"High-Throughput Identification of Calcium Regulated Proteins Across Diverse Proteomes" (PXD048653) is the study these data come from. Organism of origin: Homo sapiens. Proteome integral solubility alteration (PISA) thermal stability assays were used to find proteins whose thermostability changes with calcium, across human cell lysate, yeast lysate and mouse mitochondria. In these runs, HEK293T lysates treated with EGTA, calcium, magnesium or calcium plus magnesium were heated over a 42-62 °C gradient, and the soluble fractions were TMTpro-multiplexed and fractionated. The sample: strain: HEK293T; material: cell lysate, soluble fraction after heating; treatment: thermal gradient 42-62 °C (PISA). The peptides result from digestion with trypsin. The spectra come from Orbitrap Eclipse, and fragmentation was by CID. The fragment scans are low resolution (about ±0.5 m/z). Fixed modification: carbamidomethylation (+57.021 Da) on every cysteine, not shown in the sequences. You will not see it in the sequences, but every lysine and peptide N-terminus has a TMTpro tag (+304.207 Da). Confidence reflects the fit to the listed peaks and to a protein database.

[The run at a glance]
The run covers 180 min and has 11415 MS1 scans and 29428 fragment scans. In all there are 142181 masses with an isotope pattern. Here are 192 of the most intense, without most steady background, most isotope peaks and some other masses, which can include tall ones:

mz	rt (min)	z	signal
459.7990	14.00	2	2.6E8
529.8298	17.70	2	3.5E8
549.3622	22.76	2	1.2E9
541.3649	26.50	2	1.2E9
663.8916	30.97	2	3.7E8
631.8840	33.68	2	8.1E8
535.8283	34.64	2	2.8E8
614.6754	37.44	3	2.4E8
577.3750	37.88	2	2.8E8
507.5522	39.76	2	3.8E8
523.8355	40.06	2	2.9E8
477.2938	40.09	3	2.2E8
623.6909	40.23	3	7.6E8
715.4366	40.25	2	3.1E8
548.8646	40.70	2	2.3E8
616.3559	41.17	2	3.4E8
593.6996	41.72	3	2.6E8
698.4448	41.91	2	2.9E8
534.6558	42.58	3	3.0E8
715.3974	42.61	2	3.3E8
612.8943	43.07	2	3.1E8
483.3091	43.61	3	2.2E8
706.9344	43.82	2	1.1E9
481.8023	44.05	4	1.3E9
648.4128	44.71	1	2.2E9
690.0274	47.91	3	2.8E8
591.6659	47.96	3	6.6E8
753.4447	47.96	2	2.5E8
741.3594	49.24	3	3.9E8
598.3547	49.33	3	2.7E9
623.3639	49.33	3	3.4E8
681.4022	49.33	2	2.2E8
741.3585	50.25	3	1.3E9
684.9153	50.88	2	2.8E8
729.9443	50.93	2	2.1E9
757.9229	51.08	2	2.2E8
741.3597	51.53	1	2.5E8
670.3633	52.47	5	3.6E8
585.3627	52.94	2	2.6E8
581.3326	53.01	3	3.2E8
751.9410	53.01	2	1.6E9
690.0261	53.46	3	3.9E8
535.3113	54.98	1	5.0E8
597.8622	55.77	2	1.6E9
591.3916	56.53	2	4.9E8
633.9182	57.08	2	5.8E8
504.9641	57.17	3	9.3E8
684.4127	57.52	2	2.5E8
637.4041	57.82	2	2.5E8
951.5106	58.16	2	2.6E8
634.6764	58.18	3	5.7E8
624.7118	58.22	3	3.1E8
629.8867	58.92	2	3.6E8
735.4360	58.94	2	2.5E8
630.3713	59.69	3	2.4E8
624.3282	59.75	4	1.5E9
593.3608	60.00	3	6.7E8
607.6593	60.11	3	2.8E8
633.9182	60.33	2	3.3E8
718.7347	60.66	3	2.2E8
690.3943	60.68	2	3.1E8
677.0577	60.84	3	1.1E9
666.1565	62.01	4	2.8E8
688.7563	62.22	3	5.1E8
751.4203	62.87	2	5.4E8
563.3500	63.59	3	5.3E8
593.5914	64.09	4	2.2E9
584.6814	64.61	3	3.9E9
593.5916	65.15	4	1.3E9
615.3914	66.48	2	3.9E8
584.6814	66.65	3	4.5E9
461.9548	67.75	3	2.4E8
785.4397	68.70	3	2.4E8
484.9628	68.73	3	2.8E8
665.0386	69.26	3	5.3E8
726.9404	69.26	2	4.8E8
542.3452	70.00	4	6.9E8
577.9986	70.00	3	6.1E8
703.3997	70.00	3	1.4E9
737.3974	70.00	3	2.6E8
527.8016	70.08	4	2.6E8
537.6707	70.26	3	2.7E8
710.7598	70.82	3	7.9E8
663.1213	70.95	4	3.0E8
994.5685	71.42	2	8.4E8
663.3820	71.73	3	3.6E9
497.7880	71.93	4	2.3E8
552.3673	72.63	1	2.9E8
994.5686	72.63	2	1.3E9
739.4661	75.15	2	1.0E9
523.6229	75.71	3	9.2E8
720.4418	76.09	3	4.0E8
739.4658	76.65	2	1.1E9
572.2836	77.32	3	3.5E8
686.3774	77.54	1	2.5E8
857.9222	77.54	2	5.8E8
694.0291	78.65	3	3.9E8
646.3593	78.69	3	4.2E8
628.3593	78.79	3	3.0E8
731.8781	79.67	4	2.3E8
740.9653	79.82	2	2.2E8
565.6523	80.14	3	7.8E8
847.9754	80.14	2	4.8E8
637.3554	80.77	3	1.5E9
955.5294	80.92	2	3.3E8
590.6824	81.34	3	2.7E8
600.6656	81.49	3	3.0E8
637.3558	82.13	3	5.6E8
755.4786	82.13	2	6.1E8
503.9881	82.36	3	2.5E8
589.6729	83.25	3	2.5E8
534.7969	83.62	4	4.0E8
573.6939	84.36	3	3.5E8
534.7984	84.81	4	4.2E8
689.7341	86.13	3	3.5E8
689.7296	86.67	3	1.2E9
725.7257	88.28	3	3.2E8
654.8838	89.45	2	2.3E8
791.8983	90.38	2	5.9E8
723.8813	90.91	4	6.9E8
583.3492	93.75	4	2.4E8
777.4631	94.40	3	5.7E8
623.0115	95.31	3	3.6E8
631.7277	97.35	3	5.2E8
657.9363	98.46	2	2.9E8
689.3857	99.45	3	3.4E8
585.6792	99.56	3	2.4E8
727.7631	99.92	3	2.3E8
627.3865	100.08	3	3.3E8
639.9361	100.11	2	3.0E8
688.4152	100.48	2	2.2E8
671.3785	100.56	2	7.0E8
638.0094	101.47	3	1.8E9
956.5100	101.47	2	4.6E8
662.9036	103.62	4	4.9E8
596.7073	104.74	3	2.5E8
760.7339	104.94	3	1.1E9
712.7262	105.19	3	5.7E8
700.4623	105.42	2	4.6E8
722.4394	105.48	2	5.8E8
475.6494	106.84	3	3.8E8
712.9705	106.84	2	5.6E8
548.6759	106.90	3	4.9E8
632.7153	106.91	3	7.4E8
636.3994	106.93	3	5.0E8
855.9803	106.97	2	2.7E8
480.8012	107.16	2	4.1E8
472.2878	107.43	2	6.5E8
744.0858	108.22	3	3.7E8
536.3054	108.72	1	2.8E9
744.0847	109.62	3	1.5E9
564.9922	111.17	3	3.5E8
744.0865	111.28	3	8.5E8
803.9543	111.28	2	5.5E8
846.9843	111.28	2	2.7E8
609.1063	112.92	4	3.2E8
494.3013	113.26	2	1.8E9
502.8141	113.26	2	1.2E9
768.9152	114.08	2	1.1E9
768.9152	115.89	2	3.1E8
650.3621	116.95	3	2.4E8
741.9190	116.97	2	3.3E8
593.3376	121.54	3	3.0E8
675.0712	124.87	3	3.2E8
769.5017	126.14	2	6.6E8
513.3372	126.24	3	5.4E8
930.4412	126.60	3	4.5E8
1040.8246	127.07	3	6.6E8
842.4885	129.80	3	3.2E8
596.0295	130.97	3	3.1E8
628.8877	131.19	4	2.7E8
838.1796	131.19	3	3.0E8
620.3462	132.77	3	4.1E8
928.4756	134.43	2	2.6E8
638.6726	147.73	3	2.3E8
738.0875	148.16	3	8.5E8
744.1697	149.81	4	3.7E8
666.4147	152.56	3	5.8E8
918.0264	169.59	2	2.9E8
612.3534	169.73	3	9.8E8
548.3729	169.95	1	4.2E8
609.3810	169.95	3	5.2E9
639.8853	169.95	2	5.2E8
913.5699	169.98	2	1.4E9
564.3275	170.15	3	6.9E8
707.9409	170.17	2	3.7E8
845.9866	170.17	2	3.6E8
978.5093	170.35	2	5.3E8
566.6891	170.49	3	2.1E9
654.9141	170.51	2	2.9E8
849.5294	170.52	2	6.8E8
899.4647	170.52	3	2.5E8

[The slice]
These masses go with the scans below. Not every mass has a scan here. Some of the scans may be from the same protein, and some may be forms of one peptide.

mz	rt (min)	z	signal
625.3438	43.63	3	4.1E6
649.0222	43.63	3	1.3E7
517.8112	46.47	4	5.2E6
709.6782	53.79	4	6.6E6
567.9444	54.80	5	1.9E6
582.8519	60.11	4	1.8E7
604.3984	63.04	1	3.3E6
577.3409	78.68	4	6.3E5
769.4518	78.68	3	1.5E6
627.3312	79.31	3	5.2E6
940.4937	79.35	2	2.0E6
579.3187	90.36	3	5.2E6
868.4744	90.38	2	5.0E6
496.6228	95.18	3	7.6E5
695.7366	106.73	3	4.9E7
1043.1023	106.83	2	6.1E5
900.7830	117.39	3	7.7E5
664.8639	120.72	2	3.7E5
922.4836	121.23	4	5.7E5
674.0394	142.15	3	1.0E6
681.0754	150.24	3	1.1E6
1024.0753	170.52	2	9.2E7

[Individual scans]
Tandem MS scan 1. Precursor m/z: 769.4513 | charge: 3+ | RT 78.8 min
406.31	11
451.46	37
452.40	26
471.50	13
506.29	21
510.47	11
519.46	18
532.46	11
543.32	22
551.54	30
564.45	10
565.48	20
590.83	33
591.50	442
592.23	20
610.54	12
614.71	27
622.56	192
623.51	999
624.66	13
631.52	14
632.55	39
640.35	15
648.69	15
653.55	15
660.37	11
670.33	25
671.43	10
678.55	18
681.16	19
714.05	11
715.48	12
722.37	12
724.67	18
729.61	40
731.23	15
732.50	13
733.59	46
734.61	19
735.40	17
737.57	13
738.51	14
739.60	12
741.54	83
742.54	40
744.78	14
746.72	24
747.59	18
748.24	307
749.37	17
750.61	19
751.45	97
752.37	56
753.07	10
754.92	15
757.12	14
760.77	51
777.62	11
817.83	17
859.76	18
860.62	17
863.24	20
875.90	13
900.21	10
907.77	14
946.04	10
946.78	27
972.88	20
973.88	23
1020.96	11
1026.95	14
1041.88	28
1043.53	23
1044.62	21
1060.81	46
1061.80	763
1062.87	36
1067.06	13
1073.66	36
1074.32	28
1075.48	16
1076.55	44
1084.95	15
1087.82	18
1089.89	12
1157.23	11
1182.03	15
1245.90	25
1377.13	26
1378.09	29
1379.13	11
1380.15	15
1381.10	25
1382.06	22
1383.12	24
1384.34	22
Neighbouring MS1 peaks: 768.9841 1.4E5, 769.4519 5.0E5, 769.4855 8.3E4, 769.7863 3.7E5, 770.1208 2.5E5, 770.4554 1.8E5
Sequence: TLINAEDPPM[+15.9949]VVVRK
Match confidence: highly likely, 90%
Marked peaks:
mz,ion
451.46,y(1)
623.51,y(8)²⁺
632.55,b(3)
729.61,b(4)-NH3
746.72,b(4)
751.45,b(11)²⁺
946.78,b(6)
1061.80,b(7)
1062.87,b(7)+i
1245.90,y(8)

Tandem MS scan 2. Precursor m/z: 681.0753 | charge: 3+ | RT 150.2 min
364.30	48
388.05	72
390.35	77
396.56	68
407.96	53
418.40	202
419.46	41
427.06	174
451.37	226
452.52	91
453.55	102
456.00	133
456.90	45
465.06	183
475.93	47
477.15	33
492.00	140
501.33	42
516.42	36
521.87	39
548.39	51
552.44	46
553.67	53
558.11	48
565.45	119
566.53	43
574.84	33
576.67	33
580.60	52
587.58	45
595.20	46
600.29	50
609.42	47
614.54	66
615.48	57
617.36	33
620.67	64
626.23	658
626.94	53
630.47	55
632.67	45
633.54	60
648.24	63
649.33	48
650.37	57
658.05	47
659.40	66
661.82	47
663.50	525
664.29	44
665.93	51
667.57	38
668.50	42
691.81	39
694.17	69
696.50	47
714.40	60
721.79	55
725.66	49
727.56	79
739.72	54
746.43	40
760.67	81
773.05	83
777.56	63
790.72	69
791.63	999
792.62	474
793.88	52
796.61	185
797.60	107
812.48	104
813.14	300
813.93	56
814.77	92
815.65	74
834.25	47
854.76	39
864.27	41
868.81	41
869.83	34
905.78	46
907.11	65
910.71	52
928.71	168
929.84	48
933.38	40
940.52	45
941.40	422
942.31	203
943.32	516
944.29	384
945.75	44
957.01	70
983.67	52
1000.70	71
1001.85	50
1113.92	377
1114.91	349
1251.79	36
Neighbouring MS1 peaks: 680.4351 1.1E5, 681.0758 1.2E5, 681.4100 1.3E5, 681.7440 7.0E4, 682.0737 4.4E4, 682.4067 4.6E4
Sequence: IPVLSWIHPENK
Match confidence: almost certain, 99%
Marked peaks:
mz,ion
418.40,b(1)
419.46,b(1)+i
451.37,y(1)
452.52,y(1)+i
465.06,y(5)²⁺
492.00,b(6)-H2O²⁺
565.45,y(2)
566.53,y(2)+i
626.23,b(8)²⁺
727.56,b(4)
791.63,y(4)
792.62,y(4)+i
812.48,y(11)²⁺
814.77,b(5)
928.71,y(5)
929.84,y(5)+i
1000.70,b(6)
1001.85,b(6)+i
1113.92,b(7)

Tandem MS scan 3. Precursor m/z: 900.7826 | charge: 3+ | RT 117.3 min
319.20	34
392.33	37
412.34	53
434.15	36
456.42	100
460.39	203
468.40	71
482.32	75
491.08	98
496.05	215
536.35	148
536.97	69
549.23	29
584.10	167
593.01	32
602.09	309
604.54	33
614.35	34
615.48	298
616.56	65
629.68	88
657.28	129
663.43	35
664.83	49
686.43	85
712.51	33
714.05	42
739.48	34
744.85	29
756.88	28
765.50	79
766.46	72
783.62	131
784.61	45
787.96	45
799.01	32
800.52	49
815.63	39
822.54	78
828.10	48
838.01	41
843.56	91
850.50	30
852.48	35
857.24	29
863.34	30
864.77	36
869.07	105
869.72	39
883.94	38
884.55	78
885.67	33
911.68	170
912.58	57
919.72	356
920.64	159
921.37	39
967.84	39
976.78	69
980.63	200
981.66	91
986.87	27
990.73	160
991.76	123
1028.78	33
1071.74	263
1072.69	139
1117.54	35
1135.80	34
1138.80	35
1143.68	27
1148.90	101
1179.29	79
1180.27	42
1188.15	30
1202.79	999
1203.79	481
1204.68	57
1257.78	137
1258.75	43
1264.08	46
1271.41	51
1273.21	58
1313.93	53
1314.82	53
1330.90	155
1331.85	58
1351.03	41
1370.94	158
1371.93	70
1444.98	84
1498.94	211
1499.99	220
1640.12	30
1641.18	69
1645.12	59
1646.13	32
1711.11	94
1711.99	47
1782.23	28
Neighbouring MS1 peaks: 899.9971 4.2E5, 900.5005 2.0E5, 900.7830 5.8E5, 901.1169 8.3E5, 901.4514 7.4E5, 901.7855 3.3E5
Sequence: YFPAQCWLQPDAPGPGEHGLR
Match confidence: almost certain, 99%
Marked peaks:
mz,ion
456.42,b(5)²⁺
460.39,y(9)²⁺
468.40,b(1)
496.05,y(10)²⁺
602.09,y(12)²⁺
615.48,b(2)
616.56,b(2)+i
629.68,b(7)²⁺
712.51,b(3)
765.50,y(7)
783.62,b(4)
784.61,b(4)+i
815.63,y(15)²⁺
822.54,y(8)
911.68,b(5)
912.58,b(5)+i
919.72,y(9)
920.64,y(9)+i
990.73,y(10)
991.76,y(10)+i
1071.74,b(6)
1072.69,b(6)+i
1202.79,y(12)
1203.79,y(12)+i
1257.78,b(7)
1258.75,b(7)+i
1330.90,y(13)
1331.85,y(13)+i
1370.94,b(8)
1371.93,b(8)+i
1498.94,b(9)
1499.99,b(9)+i
1711.11,b(11)
1711.99,b(11)+i

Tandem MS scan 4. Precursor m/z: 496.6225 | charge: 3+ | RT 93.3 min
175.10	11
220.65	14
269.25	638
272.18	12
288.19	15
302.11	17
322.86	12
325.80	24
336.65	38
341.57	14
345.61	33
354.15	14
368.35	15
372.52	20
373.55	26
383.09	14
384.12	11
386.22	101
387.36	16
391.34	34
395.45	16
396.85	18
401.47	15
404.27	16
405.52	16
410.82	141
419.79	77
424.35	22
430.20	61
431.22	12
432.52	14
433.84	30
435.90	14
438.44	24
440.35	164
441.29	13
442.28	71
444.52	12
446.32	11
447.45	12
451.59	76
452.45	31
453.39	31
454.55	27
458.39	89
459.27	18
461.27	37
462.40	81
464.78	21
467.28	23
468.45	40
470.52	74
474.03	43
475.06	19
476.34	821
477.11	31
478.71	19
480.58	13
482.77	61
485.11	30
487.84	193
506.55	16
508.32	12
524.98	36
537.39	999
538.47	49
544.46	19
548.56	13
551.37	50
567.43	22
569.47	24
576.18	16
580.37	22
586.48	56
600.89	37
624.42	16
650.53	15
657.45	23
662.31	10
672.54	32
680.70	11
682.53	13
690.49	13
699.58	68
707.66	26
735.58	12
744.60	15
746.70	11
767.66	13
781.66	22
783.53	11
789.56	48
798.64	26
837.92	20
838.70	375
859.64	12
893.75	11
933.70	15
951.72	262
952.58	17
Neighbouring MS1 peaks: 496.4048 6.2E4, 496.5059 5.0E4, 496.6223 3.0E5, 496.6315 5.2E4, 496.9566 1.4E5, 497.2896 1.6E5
Sequence: FDLTGIPPAPR
Match confidence: almost certain, 98%
Marked peaks:
mz,ion
269.25,y(5)²⁺
325.80,y(6)²⁺
410.82,b(5)-H2O²⁺
424.35,a(1)
440.35,y(4)
441.29,y(4)+i
476.34,b(6)²⁺
524.98,b(7)²⁺
537.39,y(5)
538.47,y(5)+i
567.43,b(2)
657.45,b(10)²⁺
707.66,y(7)
781.66,b(4)
838.70,b(5)
951.72,b(6)
952.58,b(6)+i

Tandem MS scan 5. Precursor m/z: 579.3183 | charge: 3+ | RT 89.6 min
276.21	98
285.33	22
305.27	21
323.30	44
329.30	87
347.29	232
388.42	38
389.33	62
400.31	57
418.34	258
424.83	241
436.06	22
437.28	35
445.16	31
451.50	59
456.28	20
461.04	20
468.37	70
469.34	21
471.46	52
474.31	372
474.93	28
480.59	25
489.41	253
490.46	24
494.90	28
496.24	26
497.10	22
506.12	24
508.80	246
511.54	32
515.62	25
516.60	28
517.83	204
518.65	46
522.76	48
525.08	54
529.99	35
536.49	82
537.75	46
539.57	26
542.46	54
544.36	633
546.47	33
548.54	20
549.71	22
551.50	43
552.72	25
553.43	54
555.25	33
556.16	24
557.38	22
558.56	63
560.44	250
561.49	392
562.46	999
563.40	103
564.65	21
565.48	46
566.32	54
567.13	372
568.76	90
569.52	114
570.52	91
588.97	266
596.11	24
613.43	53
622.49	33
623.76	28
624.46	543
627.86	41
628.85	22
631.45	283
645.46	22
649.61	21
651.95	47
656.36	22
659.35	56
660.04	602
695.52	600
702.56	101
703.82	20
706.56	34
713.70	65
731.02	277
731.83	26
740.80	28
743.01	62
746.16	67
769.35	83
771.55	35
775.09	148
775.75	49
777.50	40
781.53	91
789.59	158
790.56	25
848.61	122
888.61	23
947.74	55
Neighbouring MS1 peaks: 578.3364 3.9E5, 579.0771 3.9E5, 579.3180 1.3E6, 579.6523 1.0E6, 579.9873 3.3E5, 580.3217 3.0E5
Sequence: WGSAAAVSAAAAAATR
Match confidence: almost certain, 99%
Marked peaks:
mz,ion
276.21,y(2)
329.30,y(3)-H2O
347.29,y(3)
400.31,y(4)-H2O
418.34,y(4)
424.83,b(6)²⁺
489.41,y(5)
490.46,y(5)+i
517.83,b(8)²⁺
544.36,b(9)-H2O²⁺
548.54,b(2)
560.44,y(6)
588.97,b(10)²⁺
613.43,y(7)-H2O
624.46,b(11)²⁺
631.45,y(7)
660.04,b(12)²⁺
695.52,b(13)²⁺
702.56,y(8)
706.56,b(4)
731.02,b(14)²⁺
777.50,b(5)
781.53,b(15)²⁺
789.59,y(9)
790.56,y(9)+i
848.61,b(6)
888.61,y(10)

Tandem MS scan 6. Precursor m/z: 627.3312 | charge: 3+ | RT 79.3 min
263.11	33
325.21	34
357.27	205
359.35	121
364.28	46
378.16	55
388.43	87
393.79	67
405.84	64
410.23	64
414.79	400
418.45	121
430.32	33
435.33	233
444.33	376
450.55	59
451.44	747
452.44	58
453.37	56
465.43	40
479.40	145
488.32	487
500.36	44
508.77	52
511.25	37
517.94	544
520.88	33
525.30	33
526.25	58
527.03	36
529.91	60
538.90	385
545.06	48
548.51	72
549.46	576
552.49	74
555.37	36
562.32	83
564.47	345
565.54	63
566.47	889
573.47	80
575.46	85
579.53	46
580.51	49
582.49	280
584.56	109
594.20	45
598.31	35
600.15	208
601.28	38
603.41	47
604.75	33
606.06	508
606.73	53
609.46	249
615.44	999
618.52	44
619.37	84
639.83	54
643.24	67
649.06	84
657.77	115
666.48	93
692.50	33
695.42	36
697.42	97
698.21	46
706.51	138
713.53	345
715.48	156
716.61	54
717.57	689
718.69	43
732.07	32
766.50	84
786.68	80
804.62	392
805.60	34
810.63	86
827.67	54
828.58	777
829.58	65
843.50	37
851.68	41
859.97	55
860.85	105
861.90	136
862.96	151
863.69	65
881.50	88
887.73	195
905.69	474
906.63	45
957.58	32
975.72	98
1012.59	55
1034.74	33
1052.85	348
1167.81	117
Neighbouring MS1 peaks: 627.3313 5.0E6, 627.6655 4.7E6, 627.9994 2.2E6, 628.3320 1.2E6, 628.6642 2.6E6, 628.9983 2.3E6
Sequence: IMPASTFDM[+15.9949]DK
Match confidence: almost certain, 99%
Marked peaks:
mz,ion
357.27,y(3)²⁺
359.35,b(4)²⁺
414.79,y(4)²⁺
418.45,b(1)
444.33,b(6)-H2O²⁺
451.44,y(1)
452.44,y(1)+i
479.40,y(5)-H2O²⁺
488.32,y(5)²⁺
517.94,b(7)-H2O²⁺
538.90,y(6)²⁺
548.51,y(2)-H2O
549.46,b(2)
566.47,y(2)
575.46,b(8)-H2O²⁺
582.49,y(7)²⁺
584.56,b(8)²⁺
649.06,b(9)-H2O²⁺
666.48,y(9)²⁺
706.51,b(10)-H2O²⁺
713.53,y(3)
715.48,b(10)²⁺
717.57,b(4)
718.69,b(4)+i
732.07,y(10)²⁺
804.62,b(5)
805.60,b(5)+i
810.63,y(4)-H2O
828.58,y(4)
829.58,y(4)+i
905.69,b(6)
906.63,b(6)+i
975.72,y(5)
1034.74,b(7)-H2O
1052.85,b(7)
1167.81,b(8)

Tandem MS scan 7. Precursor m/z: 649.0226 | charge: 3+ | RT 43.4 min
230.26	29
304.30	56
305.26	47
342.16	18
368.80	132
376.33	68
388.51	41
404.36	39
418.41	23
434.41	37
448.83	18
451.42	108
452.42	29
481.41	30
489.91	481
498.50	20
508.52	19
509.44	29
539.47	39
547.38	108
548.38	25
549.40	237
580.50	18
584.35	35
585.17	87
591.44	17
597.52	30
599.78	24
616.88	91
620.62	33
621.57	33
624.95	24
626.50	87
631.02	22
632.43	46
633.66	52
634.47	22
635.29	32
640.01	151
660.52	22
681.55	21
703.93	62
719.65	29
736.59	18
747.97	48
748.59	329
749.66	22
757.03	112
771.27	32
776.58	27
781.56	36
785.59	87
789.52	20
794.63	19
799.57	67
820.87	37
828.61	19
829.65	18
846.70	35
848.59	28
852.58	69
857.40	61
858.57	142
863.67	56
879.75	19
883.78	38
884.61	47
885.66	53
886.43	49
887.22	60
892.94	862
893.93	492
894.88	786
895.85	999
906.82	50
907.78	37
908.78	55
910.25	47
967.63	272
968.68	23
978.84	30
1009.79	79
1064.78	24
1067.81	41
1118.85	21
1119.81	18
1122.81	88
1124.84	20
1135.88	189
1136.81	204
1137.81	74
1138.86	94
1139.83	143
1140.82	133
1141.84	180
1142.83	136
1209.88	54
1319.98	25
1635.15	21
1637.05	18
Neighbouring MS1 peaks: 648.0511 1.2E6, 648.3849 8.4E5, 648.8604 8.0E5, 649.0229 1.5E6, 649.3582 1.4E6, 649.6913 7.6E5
Sequence: AYSPEDLEERK
Match confidence: almost certain, 99%
Marked peaks:
mz,ion
368.80,y(3)²⁺
376.33,b(1)
434.41,y(1)-NH3
451.42,y(1)
452.42,y(1)+i
489.91,y(5)²⁺
539.47,b(2)
547.38,y(6)²⁺
626.50,b(3)
660.52,y(8)²⁺
703.93,y(9)²⁺
736.59,y(3)
747.97,b(10)²⁺
785.59,y(10)²⁺
848.59,y(4)-NH3
852.58,b(5)
967.63,b(6)
968.68,b(6)+i
978.84,y(5)
1209.88,b(8)
1319.98,y(8)

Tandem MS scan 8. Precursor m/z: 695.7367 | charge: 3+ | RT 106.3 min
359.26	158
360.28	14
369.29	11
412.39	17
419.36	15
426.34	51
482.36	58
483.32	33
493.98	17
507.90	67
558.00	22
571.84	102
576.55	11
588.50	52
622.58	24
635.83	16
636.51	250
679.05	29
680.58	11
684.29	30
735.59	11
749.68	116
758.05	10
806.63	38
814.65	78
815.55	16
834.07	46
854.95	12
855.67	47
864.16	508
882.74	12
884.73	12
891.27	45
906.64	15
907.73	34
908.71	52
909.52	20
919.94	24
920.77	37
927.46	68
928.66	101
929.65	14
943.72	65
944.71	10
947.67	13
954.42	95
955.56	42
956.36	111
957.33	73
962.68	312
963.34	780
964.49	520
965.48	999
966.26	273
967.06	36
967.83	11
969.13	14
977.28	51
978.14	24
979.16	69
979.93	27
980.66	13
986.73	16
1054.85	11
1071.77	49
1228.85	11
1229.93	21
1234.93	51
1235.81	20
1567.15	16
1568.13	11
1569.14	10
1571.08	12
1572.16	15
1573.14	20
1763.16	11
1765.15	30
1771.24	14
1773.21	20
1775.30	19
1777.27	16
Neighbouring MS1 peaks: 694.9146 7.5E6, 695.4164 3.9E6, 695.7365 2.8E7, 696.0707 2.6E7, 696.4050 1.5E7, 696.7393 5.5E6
Sequence: NKYQELINDIAR
Match confidence: almost certain, 99%
Marked peaks:
mz,ion
359.26,y(3)
360.28,y(3)+i
426.34,b(2)²⁺
507.90,b(3)²⁺
571.84,b(4)²⁺
588.50,y(5)
636.51,b(5)²⁺
749.68,b(7)²⁺
806.63,b(8)²⁺
814.65,y(7)
815.55,y(7)+i
834.07,y(11)²⁺
864.16,b(9)²⁺
920.77,b(10)²⁺
943.72,y(8)
944.71,y(8)+i
956.36,b(11)²⁺
1071.77,y(9)
1234.93,y(10)
1235.81,y(10)+i

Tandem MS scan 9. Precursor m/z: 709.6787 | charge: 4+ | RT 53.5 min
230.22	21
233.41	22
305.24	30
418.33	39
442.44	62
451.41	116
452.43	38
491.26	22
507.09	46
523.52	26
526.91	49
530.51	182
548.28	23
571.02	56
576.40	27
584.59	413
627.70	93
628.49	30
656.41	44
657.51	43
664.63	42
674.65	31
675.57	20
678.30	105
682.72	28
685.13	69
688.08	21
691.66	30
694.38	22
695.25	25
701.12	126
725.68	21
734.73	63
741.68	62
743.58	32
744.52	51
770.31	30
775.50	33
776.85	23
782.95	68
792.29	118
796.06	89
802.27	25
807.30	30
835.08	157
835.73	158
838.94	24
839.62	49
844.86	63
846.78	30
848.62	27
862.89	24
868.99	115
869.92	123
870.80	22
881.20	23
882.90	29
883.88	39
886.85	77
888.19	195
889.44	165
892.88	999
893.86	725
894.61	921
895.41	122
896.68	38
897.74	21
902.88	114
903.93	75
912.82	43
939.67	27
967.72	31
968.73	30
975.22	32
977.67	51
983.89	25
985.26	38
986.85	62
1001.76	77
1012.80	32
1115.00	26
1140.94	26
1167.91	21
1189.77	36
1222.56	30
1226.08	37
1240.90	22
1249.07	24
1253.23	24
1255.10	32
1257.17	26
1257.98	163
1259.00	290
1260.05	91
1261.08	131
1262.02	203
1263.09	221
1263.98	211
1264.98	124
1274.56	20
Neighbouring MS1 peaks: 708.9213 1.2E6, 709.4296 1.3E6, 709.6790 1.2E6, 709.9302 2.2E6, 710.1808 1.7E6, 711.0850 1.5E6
Sequence: SVKEDSNLTLQEKK
Match confidence: almost certain, 99%
Marked peaks:
mz,ion
451.41,y(1)
452.43,y(1)+i
491.26,b(2)
584.59,b(5)²⁺
627.70,y(5)²⁺ or b(6)²⁺
678.30,y(6)²⁺
792.29,b(9)²⁺
796.06,b(13)³⁺
835.08,y(9)²⁺
892.88,y(10)²⁺
1012.80,y(3)

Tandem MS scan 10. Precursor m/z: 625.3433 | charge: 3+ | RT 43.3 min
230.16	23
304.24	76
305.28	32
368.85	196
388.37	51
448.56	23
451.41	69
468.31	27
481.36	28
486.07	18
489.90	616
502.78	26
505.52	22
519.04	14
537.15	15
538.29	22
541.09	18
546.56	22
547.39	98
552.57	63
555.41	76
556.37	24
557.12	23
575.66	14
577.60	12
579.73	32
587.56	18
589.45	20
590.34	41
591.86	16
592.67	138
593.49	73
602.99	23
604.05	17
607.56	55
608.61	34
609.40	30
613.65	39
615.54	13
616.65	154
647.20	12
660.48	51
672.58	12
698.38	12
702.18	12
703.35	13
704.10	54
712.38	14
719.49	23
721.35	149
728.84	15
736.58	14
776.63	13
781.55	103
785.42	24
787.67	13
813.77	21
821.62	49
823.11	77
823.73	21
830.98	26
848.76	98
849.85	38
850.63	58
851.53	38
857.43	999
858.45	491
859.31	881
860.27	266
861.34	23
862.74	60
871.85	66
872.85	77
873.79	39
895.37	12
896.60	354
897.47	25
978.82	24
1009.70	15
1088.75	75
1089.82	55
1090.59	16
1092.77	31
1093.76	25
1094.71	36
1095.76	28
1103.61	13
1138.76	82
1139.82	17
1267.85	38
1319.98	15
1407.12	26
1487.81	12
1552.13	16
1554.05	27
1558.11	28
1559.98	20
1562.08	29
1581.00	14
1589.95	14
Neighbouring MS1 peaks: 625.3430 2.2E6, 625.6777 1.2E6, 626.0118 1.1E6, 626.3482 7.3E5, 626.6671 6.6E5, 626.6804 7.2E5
Compared with scan 7, the neutral mass is about 71.04 Da lighter. The two peak together, so the shorter may have broken off the longer in the ion source. Recurring here: scan 7's y(1), y(3)²⁺, y(5), y(5)²⁺, y(6)²⁺ and y(8)²⁺. Moved by the same mass: scan 7's b(2) to 468.31 (b(1) here), b(3) to 555.41 (b(2) here), b(5) to 781.55 (b(4) here), b(6) to 896.60 (b(5) here), b(8) to 1138.76 (b(7) here).
Sequence: YSPEDLEERK
Match confidence: almost certain, 99%
Marked peaks:
mz,ion
368.85,y(3)²⁺
451.41,y(1)
468.31,b(1)
489.90,y(5)²⁺
505.52,b(6)²⁺
547.39,y(6)²⁺
555.41,b(2)
556.37,b(2)+i
602.99,y(7)-H2O²⁺
607.56,y(2)
660.48,y(8)²⁺
781.55,b(4)
896.60,b(5)
897.47,b(5)+i
978.82,y(5)
1138.76,b(7)
1139.82,b(7)+i
1267.85,b(8)

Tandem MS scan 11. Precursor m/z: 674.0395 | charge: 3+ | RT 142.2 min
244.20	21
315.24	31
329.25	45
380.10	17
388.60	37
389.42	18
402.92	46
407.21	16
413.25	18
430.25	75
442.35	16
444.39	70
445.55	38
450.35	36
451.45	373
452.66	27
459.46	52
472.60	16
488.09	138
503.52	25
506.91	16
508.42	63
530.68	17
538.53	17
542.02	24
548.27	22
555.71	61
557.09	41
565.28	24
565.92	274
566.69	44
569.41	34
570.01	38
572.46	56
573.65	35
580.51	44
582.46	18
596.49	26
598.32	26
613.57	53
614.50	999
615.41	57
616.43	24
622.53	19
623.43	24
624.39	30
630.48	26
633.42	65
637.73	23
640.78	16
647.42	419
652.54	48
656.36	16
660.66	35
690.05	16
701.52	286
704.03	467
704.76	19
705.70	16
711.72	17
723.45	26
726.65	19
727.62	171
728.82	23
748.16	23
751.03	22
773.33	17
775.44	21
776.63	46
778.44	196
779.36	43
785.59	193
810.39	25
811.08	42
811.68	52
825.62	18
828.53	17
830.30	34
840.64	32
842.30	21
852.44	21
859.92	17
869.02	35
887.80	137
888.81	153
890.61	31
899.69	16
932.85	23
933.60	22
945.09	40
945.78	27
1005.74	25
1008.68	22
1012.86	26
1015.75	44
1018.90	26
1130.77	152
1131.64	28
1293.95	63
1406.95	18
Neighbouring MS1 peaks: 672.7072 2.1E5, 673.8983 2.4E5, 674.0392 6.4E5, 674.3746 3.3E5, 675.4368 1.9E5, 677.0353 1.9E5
Sequence: GPLEWQDYIYK
Match confidence: almost certain, 99%
Marked peaks:
mz,ion
444.39,b(5)²⁺
451.45,y(1)
459.46,b(2)
503.52,y(5)²⁺
508.42,b(6)²⁺
565.92,b(7)²⁺
572.46,b(3)
596.49,y(2)-H2O
614.50,y(2)
615.41,y(2)+i
647.42,b(8)²⁺
660.66,y(7)²⁺
701.52,b(4)
704.03,b(9)²⁺
727.62,y(3)
728.82,y(3)+i
785.59,b(10)²⁺
887.80,b(5)
890.61,y(4)
1005.74,y(5)
1015.75,b(6)
1130.77,b(7)
1131.64,b(7)+i

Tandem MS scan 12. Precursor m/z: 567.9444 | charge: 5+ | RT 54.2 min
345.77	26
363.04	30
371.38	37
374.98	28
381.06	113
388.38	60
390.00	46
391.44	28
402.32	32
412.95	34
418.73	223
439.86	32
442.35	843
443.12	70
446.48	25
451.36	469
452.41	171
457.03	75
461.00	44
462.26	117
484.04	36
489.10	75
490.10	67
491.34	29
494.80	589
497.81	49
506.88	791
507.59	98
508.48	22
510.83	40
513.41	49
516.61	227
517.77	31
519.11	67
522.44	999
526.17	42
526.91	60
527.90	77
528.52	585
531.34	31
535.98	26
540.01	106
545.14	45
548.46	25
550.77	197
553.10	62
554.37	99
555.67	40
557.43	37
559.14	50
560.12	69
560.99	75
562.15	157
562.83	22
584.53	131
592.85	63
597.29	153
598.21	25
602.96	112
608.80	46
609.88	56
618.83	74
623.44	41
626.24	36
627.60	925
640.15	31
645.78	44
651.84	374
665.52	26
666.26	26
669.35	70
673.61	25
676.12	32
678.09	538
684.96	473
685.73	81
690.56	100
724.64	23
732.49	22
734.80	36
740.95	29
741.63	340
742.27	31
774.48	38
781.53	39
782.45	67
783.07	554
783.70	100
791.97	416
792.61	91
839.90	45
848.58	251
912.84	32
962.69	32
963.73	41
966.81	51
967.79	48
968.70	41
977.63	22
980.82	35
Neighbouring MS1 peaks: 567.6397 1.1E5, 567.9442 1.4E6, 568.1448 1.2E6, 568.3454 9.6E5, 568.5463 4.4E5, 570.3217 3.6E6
The same neutral mass as scan 9, at another charge. The peaks in common include scan 9's b(5)²⁺, y(1) and y(6)²⁺.
Sequence: SVKEDSNLTLQEKK
Match confidence: almost certain, 99%
Marked peaks:
mz,ion
442.35,y(2)²⁺
451.36,y(1)
452.41,y(1)+i
462.26,b(3)²⁺
506.88,y(3)²⁺
584.53,b(5)²⁺
678.09,y(6)²⁺
684.96,b(7)²⁺
741.63,b(8)²⁺
791.97,b(9)²⁺ or y(8)²⁺
848.58,b(10)²⁺

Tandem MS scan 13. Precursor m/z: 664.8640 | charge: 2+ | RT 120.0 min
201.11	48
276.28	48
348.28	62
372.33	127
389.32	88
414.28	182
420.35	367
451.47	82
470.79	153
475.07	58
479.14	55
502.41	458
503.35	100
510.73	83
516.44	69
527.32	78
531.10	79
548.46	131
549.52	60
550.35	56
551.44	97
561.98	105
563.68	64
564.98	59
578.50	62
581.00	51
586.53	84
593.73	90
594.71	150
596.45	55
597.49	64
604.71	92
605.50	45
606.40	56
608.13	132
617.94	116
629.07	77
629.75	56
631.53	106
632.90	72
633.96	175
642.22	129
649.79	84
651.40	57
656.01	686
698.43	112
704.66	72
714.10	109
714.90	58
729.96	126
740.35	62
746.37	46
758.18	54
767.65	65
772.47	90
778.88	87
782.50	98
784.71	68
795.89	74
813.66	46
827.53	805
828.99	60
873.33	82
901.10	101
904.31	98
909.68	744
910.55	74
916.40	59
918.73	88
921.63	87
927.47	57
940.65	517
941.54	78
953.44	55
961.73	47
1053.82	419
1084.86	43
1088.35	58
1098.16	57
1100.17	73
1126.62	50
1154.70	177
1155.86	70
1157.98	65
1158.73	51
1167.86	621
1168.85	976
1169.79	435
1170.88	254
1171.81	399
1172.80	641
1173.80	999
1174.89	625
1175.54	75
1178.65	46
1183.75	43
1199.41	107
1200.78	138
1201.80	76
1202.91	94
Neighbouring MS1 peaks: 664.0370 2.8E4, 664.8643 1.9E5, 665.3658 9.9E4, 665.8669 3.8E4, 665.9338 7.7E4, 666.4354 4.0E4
Sequence: DMFEILTR
Match confidence: almost certain, 99%
Marked peaks:
mz,ion
276.28,y(2)
372.33,y(3)-NH3
389.32,y(3)
420.35,b(1)
502.41,y(4)
503.35,y(4)+i
551.44,b(2)
631.53,y(5)
656.01,precursor-H2O²⁺
698.43,b(3)
827.53,b(4)
909.68,y(7)
910.55,y(7)+i
940.65,b(5)
941.54,b(5)+i
1053.82,b(6)
1154.70,b(7)
1155.86,b(7)+i

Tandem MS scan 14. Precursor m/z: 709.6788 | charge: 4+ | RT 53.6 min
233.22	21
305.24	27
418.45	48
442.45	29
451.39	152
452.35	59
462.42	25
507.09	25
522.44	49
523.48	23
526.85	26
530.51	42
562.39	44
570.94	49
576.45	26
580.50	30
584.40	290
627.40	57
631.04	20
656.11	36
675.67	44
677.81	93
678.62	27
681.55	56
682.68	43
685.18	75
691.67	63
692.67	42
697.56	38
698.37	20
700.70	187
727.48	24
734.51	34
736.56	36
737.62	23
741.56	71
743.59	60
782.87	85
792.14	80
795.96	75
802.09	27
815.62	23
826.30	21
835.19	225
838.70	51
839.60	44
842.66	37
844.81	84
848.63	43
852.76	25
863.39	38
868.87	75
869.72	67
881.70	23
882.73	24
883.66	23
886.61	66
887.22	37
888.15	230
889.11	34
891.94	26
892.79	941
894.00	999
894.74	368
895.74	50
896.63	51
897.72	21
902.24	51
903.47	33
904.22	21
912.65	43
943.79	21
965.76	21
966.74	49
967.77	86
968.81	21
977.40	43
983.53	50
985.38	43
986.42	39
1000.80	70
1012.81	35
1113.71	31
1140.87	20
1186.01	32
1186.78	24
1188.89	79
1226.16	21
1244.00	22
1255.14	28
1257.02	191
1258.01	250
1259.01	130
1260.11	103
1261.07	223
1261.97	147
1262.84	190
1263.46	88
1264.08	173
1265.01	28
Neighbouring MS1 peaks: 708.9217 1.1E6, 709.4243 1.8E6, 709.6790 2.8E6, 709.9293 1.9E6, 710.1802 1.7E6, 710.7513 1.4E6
Same precursor as scan 9 and at about the same time. The peaks in common include scan 9's b(5)²⁺, y(1), y(3), y(6)²⁺, y(9)²⁺ and y(10)²⁺.
Sequence: SVKEDSNLTLQEKK
Match confidence: almost certain, 99%
Marked peaks:
mz,ion
451.39,y(1)
452.35,y(1)+i
584.40,b(5)²⁺
677.81,y(6)²⁺
734.51,y(7)²⁺
835.19,y(9)²⁺
892.79,y(10)²⁺
1012.81,y(3)
1140.87,y(4)

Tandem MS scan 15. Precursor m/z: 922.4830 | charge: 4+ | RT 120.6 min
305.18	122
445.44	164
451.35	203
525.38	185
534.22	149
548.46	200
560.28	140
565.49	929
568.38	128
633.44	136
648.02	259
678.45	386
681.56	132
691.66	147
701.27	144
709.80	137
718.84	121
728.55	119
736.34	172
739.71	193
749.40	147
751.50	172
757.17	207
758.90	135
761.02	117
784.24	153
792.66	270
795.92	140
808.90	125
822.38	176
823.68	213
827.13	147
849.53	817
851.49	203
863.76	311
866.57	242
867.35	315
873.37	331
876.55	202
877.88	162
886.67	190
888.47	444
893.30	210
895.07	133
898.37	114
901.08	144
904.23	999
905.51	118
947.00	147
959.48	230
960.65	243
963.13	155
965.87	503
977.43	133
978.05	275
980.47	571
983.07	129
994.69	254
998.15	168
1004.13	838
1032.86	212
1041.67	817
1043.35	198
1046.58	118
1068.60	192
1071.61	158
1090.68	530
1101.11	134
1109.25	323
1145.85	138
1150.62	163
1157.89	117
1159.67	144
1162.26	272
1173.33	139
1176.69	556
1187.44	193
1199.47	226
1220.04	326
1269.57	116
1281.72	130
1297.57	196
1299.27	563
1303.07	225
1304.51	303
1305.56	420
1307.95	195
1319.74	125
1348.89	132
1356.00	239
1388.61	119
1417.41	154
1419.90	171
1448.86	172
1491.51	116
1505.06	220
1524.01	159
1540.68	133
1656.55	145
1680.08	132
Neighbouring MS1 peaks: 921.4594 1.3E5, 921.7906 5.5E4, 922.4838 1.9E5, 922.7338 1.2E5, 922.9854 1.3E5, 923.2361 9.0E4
Sequence: TENSERERDVYEELLTQAEIQGNINK
Match confidence: highly likely, 95%
Marked peaks:
mz,ion
451.35,y(1)
548.46,y(2)-NH3
565.49,y(2)
678.45,y(3)
736.34,b(4)
792.66,y(4)
849.53,y(5)
873.37,y(13)²⁺
904.23,b(20)³⁺
1004.13,b(23)³⁺
1041.67,b(24)³⁺
1090.68,y(7)
1150.62,b(7)
1199.47,b(17)²⁺
1220.04,y(8)
1269.57,y(19)²⁺
1299.27,b(19)²⁺
1356.00,b(20)²⁺
1419.90,b(21)²⁺

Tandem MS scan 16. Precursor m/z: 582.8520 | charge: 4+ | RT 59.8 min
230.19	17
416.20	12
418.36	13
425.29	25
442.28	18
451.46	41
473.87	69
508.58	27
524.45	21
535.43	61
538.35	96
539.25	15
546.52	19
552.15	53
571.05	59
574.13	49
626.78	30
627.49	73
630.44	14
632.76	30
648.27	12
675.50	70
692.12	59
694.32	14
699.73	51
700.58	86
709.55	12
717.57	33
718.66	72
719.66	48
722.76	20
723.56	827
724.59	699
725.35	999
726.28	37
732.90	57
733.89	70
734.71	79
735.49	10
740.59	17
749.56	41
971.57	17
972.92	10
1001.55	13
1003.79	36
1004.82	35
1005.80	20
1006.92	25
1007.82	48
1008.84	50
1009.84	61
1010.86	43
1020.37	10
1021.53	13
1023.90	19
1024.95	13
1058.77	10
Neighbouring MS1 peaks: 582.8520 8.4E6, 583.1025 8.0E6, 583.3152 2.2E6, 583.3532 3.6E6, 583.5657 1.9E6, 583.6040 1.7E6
Sequence: IQERDELAWKK
Match confidence: almost certain, 99%
Marked peaks:
mz,ion
451.46,y(1)
473.87,b(5)²⁺
535.43,y(3)²⁺
538.35,b(6)²⁺
571.05,y(4)²⁺
627.49,y(5)²⁺
675.50,b(3)
692.12,y(6)²⁺
723.56,b(9)²⁺
749.56,y(7)²⁺

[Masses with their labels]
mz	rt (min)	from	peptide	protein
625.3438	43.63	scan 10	YSPEDLEERK	GEMIN6
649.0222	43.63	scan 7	AYSPEDLEERK	GEMIN6
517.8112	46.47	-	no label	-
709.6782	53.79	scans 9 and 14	SVKEDSNLTLQEKK	IQGAP1
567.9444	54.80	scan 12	SVKEDSNLTLQEKK	IQGAP1
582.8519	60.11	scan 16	IQERDELAWKK	LRPAP1
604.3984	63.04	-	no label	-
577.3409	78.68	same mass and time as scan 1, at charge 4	TLINAEDPPM[+15.9949]VVVRK	IQGAP1
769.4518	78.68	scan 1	TLINAEDPPM[+15.9949]VVVRK	IQGAP1
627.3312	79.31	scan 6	IMPASTFDM[+15.9949]DK	CARNMT1
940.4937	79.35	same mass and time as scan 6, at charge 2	IMPASTFDM[+15.9949]DK	CARNMT1
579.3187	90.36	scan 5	WGSAAAVSAAAAAATR	CARNMT1
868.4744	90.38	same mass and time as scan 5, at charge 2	WGSAAAVSAAAAAATR	CARNMT1
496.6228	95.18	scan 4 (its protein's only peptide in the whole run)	FDLTGIPPAPR	HSPA1L (or a close relative) (rests on one peptide)
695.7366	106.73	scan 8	NKYQELINDIAR	IQGAP1
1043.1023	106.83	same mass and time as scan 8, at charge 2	NKYQELINDIAR	IQGAP1
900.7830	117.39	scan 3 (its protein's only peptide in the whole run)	YFPAQCWLQPDAPGPGEHGLR	SWSAP1 (rests on one peptide)
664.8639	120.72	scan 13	DMFEILTR	MTM1
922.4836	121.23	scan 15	TENSERERDVYEELLTQAEIQGNINK	IQGAP1
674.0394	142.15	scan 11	GPLEWQDYIYK	GEMIN6
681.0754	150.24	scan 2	IPVLSWIHPENK	MTM1
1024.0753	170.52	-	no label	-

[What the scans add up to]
- Scans 1, 8, 9, 12, 14 and 15: 4 peptides of Ras GTPase-activating-like protein IQGAP1 (IQGAP1, P46940). These scans cover residues 277-302, 857-871, 1443-1456 and 1476-1487 of its 1657 residues.
- Scans 2 and 13: 2 peptides of Myotubularin (MTM1, Q13496). These scans cover residues 132-139 and 225-236 of its 603 residues.
- Scans 5 and 6: 2 peptides of Carnosine N-methyltransferase (CARNMT1, Q8N4J0). These scans cover residues 37-52 and 147-157 of its 409 residues.
- Scans 7, 10 and 11: 3 peptides of Gem-associated protein 6 (GEMIN6, Q8WXD5). These scans cover residues 8-18 and 93-103 of its 167 residues.